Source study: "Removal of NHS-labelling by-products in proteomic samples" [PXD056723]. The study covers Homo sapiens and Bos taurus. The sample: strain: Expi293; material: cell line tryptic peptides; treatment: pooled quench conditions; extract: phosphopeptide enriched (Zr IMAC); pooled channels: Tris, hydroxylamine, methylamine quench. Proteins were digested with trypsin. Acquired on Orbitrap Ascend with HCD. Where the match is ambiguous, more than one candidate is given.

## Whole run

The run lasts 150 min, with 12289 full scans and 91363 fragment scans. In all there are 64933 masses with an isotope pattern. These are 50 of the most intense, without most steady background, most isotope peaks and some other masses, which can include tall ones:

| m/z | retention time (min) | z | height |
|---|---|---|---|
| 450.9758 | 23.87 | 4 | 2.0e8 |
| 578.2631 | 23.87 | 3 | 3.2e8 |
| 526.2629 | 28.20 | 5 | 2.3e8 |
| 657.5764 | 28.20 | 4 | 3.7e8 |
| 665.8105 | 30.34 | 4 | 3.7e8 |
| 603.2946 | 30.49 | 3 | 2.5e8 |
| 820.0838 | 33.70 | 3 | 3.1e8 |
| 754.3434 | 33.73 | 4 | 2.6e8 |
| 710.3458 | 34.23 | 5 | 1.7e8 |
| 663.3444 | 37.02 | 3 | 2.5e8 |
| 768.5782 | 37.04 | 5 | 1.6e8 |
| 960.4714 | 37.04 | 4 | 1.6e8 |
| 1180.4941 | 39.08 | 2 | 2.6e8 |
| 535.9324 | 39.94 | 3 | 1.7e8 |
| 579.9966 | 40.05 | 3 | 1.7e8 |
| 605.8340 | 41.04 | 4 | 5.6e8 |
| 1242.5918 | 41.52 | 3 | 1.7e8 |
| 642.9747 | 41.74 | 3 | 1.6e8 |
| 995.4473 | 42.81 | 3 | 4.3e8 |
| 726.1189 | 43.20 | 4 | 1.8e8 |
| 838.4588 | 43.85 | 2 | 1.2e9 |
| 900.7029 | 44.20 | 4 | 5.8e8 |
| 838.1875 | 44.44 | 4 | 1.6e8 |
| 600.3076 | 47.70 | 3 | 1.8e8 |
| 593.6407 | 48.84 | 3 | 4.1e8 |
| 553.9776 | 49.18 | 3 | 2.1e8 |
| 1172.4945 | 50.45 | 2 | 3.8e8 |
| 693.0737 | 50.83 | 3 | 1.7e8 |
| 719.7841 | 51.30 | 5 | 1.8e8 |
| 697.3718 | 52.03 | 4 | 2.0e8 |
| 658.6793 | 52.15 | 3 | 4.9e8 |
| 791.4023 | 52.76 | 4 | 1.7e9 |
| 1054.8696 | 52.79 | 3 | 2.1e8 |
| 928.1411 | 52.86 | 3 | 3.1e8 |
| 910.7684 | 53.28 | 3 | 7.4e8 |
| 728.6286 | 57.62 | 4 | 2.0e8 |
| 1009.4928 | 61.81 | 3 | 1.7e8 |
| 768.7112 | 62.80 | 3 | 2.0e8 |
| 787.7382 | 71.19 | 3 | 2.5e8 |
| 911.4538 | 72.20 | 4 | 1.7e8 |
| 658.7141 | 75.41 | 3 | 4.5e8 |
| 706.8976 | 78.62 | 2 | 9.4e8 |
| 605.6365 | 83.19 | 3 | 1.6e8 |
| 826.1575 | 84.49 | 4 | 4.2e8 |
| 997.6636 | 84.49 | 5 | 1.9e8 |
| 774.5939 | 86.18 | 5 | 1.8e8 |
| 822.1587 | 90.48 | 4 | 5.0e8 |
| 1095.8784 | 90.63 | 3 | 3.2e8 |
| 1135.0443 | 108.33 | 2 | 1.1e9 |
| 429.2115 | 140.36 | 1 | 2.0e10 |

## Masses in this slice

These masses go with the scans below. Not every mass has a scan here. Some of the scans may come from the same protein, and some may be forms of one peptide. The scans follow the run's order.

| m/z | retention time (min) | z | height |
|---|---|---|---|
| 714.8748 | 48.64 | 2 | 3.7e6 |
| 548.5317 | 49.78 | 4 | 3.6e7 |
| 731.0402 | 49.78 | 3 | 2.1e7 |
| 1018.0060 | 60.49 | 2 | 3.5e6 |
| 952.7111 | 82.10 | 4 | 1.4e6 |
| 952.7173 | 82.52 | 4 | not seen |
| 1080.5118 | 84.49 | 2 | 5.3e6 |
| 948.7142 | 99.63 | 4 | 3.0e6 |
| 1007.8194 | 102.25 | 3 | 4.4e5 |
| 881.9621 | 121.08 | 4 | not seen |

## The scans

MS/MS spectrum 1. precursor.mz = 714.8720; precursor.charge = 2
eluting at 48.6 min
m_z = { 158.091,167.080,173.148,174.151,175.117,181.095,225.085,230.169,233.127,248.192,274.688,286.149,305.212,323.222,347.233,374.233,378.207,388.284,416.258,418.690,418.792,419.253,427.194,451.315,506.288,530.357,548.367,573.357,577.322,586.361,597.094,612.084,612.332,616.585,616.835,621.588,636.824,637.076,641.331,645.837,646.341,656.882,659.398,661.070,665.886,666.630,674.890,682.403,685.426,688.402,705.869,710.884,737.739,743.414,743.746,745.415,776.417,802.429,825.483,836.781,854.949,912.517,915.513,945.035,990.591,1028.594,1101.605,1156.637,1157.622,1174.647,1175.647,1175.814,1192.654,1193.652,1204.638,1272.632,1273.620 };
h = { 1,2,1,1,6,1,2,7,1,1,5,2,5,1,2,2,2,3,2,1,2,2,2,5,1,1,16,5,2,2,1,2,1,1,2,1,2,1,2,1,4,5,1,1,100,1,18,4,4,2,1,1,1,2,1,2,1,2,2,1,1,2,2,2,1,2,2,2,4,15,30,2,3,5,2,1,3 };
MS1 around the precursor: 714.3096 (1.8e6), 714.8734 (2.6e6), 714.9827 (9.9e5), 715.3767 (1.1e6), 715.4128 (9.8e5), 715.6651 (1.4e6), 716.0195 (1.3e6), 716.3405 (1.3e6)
Ion assignments: y1 +R at 175.117, y3 +IQ at 416.258, y5 +GI at 586.361, y6 +V at 685.426, b1 +(tmtpro)-N at 419.253, b2 +S at 506.288, b3 +A at 577.322, y1-NH3 at 158.091, y2-NH3 at 286.149, y8-H3PO4 at 825.483, y9-H3PO4 at 912.517, b4-H3PO4 at 646.341, b5-H3PO4 at 745.415, b6-H3PO4 at 802.429, b7-H3PO4 at 915.513, b8-H3PO4 at 1028.594, precursor-H3PO4 2+ at 665.886, precursor-H2O 2+ at 705.869, whole tag at 305.212
Candidate: (tmtpro)-NSAS(ph)VGIIQR (0.99)
Source protein: Glycerol-3-phosphate acyltransferase 3 (GPAT3, Q53EU6)

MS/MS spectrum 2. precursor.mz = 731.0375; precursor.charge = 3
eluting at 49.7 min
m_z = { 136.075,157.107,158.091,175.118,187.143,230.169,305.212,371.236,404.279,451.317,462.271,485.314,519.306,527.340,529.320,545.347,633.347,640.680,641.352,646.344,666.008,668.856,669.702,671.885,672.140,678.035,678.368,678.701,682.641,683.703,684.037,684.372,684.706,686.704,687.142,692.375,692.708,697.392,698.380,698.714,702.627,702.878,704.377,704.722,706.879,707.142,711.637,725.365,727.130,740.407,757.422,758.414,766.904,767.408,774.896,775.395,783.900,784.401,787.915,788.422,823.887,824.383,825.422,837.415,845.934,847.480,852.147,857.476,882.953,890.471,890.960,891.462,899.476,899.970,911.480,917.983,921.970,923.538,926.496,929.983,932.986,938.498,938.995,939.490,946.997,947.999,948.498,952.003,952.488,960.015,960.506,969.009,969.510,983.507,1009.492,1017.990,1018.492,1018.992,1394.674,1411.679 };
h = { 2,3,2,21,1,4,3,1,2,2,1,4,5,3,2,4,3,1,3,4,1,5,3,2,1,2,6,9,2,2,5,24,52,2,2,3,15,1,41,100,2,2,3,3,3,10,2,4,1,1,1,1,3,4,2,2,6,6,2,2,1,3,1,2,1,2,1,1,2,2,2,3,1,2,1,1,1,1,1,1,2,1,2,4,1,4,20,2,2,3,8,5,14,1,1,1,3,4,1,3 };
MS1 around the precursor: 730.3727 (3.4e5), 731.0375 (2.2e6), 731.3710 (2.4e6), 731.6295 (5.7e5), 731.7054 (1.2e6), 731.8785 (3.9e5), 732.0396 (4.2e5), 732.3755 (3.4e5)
Ion assignments: y1 +R at 175.118, y4 +TLR at 545.347, y6 +PD at 757.422, b1 +(tmtpro)-V at 404.279, b2 +D at 519.306, b3 +N at 633.347, b5 +LT at 847.480, b11 2+ at 823.887, y1-H2O at 157.107, y1-NH3 at 158.091, y4-H2O at 527.340, y13-H3PO4 2+ at 787.915, b9-H3PO4 2+ at 668.856, b11-H3PO4 2+ at 774.896, b12-H3PO4 2+ at 825.422, b14-H3PO4 2+ at 960.015, precursor-H3PO4 3+ at 698.380, precursor-NH3 3+ at 725.365, int(TLR) at 371.236, immonium Y at 136.075, whole tag at 305.212, precursor-H3PO4 3+ isotope at 698.714, b11-H3PO4 2+ isotope at 775.395, y13-H3PO4 2+ isotope at 788.422
Candidate: (tmtpro)-VDNLTYRTS(ph)PDTLRR (0.90) or (tmtpro)-VDNLTYRT(ph)SPDTLRR (0.05)
Positional isomers that this scan does not fully resolve.
Source protein: Serine/arginine-rich splicing factor 2 (SRSF2, Q01130)

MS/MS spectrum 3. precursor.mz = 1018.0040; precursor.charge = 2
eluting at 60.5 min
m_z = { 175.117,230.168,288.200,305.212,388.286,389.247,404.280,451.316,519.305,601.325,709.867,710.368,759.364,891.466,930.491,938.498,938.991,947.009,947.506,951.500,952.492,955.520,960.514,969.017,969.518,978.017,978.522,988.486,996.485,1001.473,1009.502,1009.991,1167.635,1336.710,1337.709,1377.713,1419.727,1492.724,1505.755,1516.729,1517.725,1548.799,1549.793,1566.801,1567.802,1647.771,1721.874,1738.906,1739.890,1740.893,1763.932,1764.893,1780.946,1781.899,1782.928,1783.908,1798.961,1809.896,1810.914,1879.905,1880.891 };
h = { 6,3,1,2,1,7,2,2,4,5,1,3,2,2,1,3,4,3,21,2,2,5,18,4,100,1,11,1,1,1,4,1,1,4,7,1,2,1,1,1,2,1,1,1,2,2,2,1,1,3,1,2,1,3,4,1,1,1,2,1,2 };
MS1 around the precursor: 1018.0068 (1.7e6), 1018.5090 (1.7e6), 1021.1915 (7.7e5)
Compared with scan 2, this peptide measures about 156.10 Da lighter. Shared peaks include scan 2's b1, b2 and y1. Moved by the same mass: scan 2's y4 to 389.247 (y3 here), y6 to 601.325 (y5 here).
Ion assignments: y1 +R at 175.117, y2 +L at 288.200, y3 +T at 389.247, y5 +PD at 601.325, b1 +(tmtpro)-V at 404.280, b2 +D at 519.305, y12-H3PO4 2+ at 709.867, b9-H3PO4 at 1336.710, precursor-H3PO4 2+ at 969.017, whole tag at 305.212
Candidate: (tmtpro)-VDNLTYRTS(ph)PDTLR (0.75) or (tmtpro)-VDNLT(ph)YRTSPDTLR (0.10) or (tmtpro)-VDNLTYRT(ph)SPDTLR (0.05)
Positional isomers that this scan does not fully resolve.
Source protein: Serine/arginine-rich splicing factor 2 (SRSF2, Q01130)

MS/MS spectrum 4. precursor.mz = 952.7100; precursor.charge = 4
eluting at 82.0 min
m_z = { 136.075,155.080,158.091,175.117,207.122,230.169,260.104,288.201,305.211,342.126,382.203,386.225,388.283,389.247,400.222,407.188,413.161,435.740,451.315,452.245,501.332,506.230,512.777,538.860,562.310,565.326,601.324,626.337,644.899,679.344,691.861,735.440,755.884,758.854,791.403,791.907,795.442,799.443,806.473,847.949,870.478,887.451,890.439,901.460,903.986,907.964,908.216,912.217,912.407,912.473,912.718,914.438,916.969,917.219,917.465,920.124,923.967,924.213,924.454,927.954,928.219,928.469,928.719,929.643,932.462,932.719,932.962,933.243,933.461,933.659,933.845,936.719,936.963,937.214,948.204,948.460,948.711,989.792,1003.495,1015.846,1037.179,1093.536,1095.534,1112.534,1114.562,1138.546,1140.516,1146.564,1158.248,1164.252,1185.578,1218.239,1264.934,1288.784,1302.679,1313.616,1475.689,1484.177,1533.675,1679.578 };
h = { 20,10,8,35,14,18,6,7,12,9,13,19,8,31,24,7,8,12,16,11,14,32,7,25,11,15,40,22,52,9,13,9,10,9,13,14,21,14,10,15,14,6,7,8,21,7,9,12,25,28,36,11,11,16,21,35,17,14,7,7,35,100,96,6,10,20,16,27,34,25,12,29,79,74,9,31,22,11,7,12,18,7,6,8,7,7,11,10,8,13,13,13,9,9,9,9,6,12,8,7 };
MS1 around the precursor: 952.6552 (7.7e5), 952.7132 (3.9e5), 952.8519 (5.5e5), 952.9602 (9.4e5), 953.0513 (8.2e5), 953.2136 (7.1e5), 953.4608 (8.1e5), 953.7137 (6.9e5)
Ion assignments: y1 +R at 175.117, y2 +L at 288.201, y3 +T at 389.247, y5 +PD at 601.324, y12 2+ at 758.854, b4 at 506.230, b8 at 912.407, b10 +VE at 1140.516, b18 2+ at 1146.564, y1-NH3 at 158.091, y8-NH3 at 928.469, precursor-H3PO4 4+ at 928.219, precursor-H2O 4+ at 948.204, precursor-NH3 4+ at 948.460, int(PPPD) at 407.188, immonium Y at 136.075, whole tag at 305.211, precursor-NH3 4+ isotope at 948.711
Candidate: (ac)-SYGRPPPDVEGM(ox)TSLK(tmtpro)VDNLTY(ph)RTSPDTLR (0.50) or (ac)-SYGRPPPDVEGM(ox)TSLK(tmtpro)VDNLTYRTS(ph)PDTLR (0.35) or something else (0.15)
Positional isomers that this scan does not fully resolve.
Source protein: Serine/arginine-rich splicing factor 2 (SRSF2, Q01130)

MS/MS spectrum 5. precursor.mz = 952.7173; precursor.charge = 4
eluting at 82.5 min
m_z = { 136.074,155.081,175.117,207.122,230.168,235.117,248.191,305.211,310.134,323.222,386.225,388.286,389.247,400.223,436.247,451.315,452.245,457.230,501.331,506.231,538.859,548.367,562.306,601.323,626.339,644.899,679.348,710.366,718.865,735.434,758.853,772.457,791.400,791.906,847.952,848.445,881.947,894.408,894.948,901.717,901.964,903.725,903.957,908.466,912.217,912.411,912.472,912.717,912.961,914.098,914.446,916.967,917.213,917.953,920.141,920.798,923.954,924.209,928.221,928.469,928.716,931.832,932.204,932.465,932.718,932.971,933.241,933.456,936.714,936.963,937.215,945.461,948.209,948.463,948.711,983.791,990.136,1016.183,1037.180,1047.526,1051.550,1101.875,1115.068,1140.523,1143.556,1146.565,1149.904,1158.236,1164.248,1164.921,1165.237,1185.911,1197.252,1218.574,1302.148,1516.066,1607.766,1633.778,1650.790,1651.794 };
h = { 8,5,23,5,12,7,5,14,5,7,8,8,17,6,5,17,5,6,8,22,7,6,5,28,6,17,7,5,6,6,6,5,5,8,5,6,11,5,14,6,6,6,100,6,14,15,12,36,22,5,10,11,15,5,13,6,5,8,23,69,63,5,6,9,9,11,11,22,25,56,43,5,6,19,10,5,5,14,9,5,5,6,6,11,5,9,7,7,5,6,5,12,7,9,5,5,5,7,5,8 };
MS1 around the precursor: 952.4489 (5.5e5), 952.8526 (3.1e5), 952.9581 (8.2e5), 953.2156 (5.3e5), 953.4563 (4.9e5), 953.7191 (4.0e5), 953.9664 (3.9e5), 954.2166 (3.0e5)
Ion assignments: y1 +R at 175.117, y3 +TL at 389.247, y5 +PD at 601.323, y12 2+ at 758.853, y26 2+ at 1651.794, b4 at 506.231, b8 at 912.411, b10 +VE at 1140.523, b18 2+ at 1146.565, y8-NH3 at 928.469, b8-H2O at 894.408, b21-NH3 2+ at 1302.148, precursor-H3PO4 4+ at 928.221, precursor-CH4SO 4+ at 936.714, precursor-H2O 4+ at 948.209, precursor-NH3 4+ at 948.463, int(PPD) at 310.134, immonium Y at 136.074, whole tag at 305.211, precursor-CH4SO 4+ isotope at 936.963, precursor-CH4SO 4+ 2nd isotope at 937.215, precursor-NH3 4+ isotope at 948.711
Candidate: (ac)-SYGRPPPDVEGM(ox)TSLK(tmtpro)VDNLTY(ph)RTSPDTLR (0.30) or (ac)-SYGRPPPDVEGM(ox)TSLK(tmtpro)VDNLTYRTS(ph)PDTLR (0.20) or something else (0.50)
Positional isomers that this scan does not fully resolve.
Source protein: Serine/arginine-rich splicing factor 2 (SRSF2, Q01130), if the peptide is right

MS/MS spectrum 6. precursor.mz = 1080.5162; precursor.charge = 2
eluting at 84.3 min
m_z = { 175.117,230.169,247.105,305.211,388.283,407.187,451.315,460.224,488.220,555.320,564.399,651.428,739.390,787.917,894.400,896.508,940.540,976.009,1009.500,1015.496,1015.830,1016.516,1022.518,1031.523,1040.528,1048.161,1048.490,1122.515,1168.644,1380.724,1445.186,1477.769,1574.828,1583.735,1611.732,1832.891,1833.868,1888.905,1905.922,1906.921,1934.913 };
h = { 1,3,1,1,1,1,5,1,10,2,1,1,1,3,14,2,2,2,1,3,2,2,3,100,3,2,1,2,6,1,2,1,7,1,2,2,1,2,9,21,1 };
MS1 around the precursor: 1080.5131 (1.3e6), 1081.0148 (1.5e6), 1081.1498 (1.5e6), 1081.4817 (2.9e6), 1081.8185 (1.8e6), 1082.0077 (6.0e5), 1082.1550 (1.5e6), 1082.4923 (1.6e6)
Ion assignments: y1 +K(tmtpro) at 451.315, y2 +L at 564.399, y3 +S at 651.428, y6 +GMT at 940.540, y8 +VE at 1168.644, y10 +PD at 1380.724, y11 +P at 1477.769, y11 2+ at 739.390, y12 +P at 1574.828, y12 2+ at 787.917, y15 2+ +YGR at 976.009, b4-H3PO4 at 488.220, b8-H3PO4 at 894.400, b10-H3PO4 at 1122.515, b15-H3PO4 at 1611.732, precursor-H3PO4 2+ at 1031.523, int(PPPD) at 407.187, whole tag at 305.211
Candidate: (ac)-S(ph)YGRPPPDVEGMTSLK(tmtpro) (0.99)
Source protein: Serine/arginine-rich splicing factor 2 (SRSF2, Q01130)

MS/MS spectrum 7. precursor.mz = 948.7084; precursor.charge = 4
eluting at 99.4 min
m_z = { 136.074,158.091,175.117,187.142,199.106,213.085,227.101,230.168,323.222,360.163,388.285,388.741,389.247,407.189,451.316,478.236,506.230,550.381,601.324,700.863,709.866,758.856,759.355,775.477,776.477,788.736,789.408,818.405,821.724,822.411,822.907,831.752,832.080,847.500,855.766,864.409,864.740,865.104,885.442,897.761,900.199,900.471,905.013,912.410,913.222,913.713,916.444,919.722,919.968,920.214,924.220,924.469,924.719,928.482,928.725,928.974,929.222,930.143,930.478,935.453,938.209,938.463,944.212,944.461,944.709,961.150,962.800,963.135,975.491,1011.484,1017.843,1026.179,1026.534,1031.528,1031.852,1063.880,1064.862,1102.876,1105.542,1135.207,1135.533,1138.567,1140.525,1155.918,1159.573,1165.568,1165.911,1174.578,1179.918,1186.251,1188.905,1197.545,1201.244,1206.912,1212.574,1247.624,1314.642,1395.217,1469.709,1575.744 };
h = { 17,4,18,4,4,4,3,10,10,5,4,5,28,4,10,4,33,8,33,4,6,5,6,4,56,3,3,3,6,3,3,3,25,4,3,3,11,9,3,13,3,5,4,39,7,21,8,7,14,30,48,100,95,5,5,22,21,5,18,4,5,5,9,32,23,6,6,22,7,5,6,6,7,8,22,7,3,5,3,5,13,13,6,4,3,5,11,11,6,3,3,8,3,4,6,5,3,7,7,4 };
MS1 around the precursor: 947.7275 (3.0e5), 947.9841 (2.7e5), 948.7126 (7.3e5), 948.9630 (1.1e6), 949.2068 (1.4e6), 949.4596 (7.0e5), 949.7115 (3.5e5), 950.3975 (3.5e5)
Ion assignments: y1 +R at 175.117, y3 +TL at 389.247, y5 +PD at 601.324, y7 +TS at 789.408, y12 2+ at 758.856, b4 at 506.230, b8 at 912.410, b9 +V at 1011.484, b10 +E at 1140.525, b11 +G at 1197.545, b16 2+ at 1031.528, b18 2+ +VD at 1138.567, b27 3+ at 1135.207, y1-NH3 at 158.091, y8-NH3 at 928.482, y12-H3PO4 2+ at 709.866, a4 at 478.236, precursor-H3PO4 4+ at 924.220, precursor-H2O 4+ at 944.212, precursor-NH3 4+ at 944.461, int(PPPD) at 407.189, immonium Y at 136.074, y12 2+ isotope at 759.355, precursor-H3PO4 4+ isotope at 924.469, precursor-H3PO4 4+ 2nd isotope at 924.719, precursor-NH3 4+ isotope at 944.709, b27 3+ isotope at 1135.533
Candidate: (ac)-SYGRPPPDVEGMTSLK(tmtpro)VDNLT(ph)YRTSPDTLR (0.40) or (ac)-SYGRPPPDVEGMTSLK(tmtpro)VDNLTYRTS(ph)PDTLR (0.35) or (ac)-SYGRPPPDVEGMTSLK(tmtpro)VDNLTY(ph)RTSPDTLR (0.15) or something else (0.10)
Positional isomers that this scan does not fully resolve.
Source protein: Serine/arginine-rich splicing factor 2 (SRSF2, Q01130)

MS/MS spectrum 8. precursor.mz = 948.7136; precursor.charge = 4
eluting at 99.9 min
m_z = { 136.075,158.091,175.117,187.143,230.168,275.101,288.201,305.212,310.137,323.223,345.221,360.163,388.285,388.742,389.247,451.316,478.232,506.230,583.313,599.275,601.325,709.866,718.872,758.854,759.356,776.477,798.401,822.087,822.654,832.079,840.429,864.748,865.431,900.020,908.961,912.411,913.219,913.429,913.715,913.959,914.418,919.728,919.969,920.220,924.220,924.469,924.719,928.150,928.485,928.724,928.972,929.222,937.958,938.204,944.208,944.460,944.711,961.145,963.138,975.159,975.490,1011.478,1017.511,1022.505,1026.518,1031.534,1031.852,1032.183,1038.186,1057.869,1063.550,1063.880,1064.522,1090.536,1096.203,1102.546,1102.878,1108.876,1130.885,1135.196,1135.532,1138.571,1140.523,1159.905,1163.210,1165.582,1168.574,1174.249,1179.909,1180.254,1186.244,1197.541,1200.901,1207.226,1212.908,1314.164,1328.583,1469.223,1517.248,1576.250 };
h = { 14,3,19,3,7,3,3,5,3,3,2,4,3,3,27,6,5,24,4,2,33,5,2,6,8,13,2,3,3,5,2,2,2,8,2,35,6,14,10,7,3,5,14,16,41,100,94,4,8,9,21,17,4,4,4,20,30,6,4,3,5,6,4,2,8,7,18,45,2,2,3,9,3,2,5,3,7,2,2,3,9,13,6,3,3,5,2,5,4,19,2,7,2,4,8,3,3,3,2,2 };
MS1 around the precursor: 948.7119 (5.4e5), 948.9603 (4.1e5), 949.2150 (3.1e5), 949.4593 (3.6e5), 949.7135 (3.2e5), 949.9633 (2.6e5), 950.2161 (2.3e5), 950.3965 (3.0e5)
Ion assignments: y1 +R at 175.117, y2 +L at 288.201, y3 +T at 389.247, y5 +PD at 601.325, y12 2+ at 758.854, y18 3+ at 822.087, y26 3+ at 1096.203, b4 at 506.230, b8 at 912.411, b9 +V at 1011.478, b10 +E at 1140.523, b11 +G at 1197.541, b11 2+ at 599.275, b12 +M at 1328.583, b16 2+ at 1031.534, b18 2+ +VD at 1138.571, b23 3+ at 975.159, b27 3+ at 1135.196, y1-NH3 at 158.091, y5-H2O at 583.313, y12-H3PO4 2+ at 709.866, b2-H2O at 275.101, precursor-H3PO4 4+ at 924.220, precursor-H2O 4+ at 944.208, precursor-NH3 4+ at 944.460, int(PPD) at 310.137, immonium Y at 136.075, whole tag at 305.212, y12 2+ isotope at 759.356, precursor-H3PO4 4+ isotope at 924.469, precursor-H3PO4 4+ 2nd isotope at 924.719, precursor-NH3 4+ isotope at 944.711, b23 3+ isotope at 975.490, b27 3+ isotope at 1135.532
Candidate: (ac)-SYGRPPPDVEGMTSLK(tmtpro)VDNLTYRTS(ph)PDTLR (0.85) or (ac)-SYGRPPPDVEGMTSLK(tmtpro)VDNLTYRT(ph)SPDTLR (0.05) or (ac)-SYGRPPPDVEGMTSLK(tmtpro)VDNLT(ph)YRTSPDTLR (0.05)
Positional isomers that this scan does not fully resolve.
Source protein: Serine/arginine-rich splicing factor 2 (SRSF2, Q01130)

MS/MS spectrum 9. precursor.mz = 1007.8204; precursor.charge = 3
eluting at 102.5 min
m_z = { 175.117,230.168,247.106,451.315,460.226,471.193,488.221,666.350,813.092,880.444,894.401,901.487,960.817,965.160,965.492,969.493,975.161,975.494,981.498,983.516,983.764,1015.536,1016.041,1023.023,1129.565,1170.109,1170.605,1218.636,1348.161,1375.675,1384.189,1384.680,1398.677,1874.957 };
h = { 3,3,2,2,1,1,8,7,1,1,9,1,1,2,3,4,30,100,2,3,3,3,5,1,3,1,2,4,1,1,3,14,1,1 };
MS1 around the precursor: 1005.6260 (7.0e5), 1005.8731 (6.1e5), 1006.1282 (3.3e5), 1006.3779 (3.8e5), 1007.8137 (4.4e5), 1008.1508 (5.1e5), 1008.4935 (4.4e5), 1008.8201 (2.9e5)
Ion assignments: y1 +R at 175.117, y5 at 666.350, y7 +VD at 880.444, y13 2+ at 901.487, y15 2+ +VE at 1015.536, y18 2+ +PPD at 1170.109, y19 2+ +P at 1218.636, b4-H3PO4 at 488.221, b8-H3PO4 at 894.401, b18-H3PO4 2+ at 1129.565, precursor-H3PO4 3+ at 975.161, precursor-H3PO4 3+ isotope at 975.494, y15 2+ isotope at 1016.041, y18 2+ isotope at 1170.605
Candidate: (ac)-S(ph)YGRPPPDVEGMTSLK(tmtpro)VDNLTYR (0.90)
Source protein: Serine/arginine-rich splicing factor 2 (SRSF2, Q01130)

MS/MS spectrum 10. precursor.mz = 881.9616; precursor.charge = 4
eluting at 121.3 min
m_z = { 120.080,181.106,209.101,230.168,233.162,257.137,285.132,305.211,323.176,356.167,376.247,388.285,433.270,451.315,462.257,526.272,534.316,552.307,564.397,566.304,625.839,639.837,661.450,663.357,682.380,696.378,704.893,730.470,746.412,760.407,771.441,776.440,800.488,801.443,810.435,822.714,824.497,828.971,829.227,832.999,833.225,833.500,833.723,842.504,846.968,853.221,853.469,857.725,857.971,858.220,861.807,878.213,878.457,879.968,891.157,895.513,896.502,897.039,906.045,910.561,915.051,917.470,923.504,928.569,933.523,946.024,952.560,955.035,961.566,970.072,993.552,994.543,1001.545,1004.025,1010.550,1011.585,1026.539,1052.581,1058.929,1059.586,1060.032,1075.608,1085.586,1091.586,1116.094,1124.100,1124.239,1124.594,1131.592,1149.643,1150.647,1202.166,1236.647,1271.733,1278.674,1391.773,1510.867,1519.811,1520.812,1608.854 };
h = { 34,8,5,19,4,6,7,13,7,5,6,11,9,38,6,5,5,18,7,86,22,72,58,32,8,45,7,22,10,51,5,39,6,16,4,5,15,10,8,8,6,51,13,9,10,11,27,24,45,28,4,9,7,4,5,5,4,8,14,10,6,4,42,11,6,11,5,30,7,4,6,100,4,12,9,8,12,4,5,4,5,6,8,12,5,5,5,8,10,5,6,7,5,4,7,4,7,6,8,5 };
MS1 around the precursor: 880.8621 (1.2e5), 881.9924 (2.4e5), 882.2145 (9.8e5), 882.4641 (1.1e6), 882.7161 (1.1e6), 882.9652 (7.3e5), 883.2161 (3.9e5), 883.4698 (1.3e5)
Ion assignments: y1 +K(tmtpro) at 451.315, y7 at 993.552, y9 +GV at 1149.643, y10 +E at 1278.674, y10 2+ at 639.837, y11 +L at 1391.773, y11 2+ at 696.378, y12 +Q at 1519.811, y12 2+ at 760.407, b1 +(tmtpro)-Q at 433.270, b6 3+ at 323.176, b18 2+ at 1124.100, y8-NH3 at 1075.608, y9-H2O 2+ at 566.304, immonium F at 120.080, whole tag at 305.211, b18 2+ isotope at 1124.594, y9 isotope at 1150.647, y12 isotope at 1520.812
Candidate: (tmtpro)-QRHPSGGVSVSSEM(ox)VFQLEGVELGADGK(tmtpro) (0.45) or something else (0.55)
Source protein: Cdk5 and Abl enzyme substrate 2 (CABLES2, F1MFZ2, Bos taurus), if the peptide is right

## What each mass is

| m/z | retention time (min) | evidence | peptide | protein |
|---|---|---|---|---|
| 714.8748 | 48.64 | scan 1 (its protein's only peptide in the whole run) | (tmtpro)-NSAS(ph)VGIIQR | GPAT3 (rests on one peptide) |
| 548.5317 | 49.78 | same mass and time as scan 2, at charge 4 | (tmtpro)-VDNLTYRTS(ph)PDTLRR (site uncertain) | SRSF2 |
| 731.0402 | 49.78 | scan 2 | (tmtpro)-VDNLTYRTS(ph)PDTLRR (site uncertain) | SRSF2 |
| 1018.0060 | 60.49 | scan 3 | (tmtpro)-VDNLTYRTS(ph)PDTLR (site uncertain) | SRSF2 |
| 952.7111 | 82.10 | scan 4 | (ac)-SYGRPPPDVEGM(ox)TSLK(tmtpro)VDNLTY(ph)RTSPDTLR (site uncertain) | SRSF2 |
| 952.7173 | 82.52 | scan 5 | (ac)-SYGRPPPDVEGM(ox)TSLK(tmtpro)VDNLTY(ph)RTSPDTLR (only a guess) | SRSF2, if the peptide is right |
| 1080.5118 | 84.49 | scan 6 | (ac)-S(ph)YGRPPPDVEGMTSLK(tmtpro) | SRSF2 |
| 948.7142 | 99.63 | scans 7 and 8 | (ac)-SYGRPPPDVEGMTSLK(tmtpro)VDNLTYRTS(ph)PDTLR (site uncertain) | SRSF2 |
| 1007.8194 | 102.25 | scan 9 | (ac)-S(ph)YGRPPPDVEGMTSLK(tmtpro)VDNLTYR | SRSF2 |
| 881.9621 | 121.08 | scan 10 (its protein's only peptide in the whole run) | (tmtpro)-QRHPSGGVSVSSEM(ox)VFQLEGVELGADGK(tmtpro) (only a guess) | CABLES2, if the peptide is right (rests on one peptide) |

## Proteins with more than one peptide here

- Scans 2, 3, 4, 6, 7, 8 and 9: 5 peptides of Serine/arginine-rich splicing factor 2 (SRSF2, Q01130). These scans cover residues 2-32 of its 221 residues. Scan 5 may belong here too.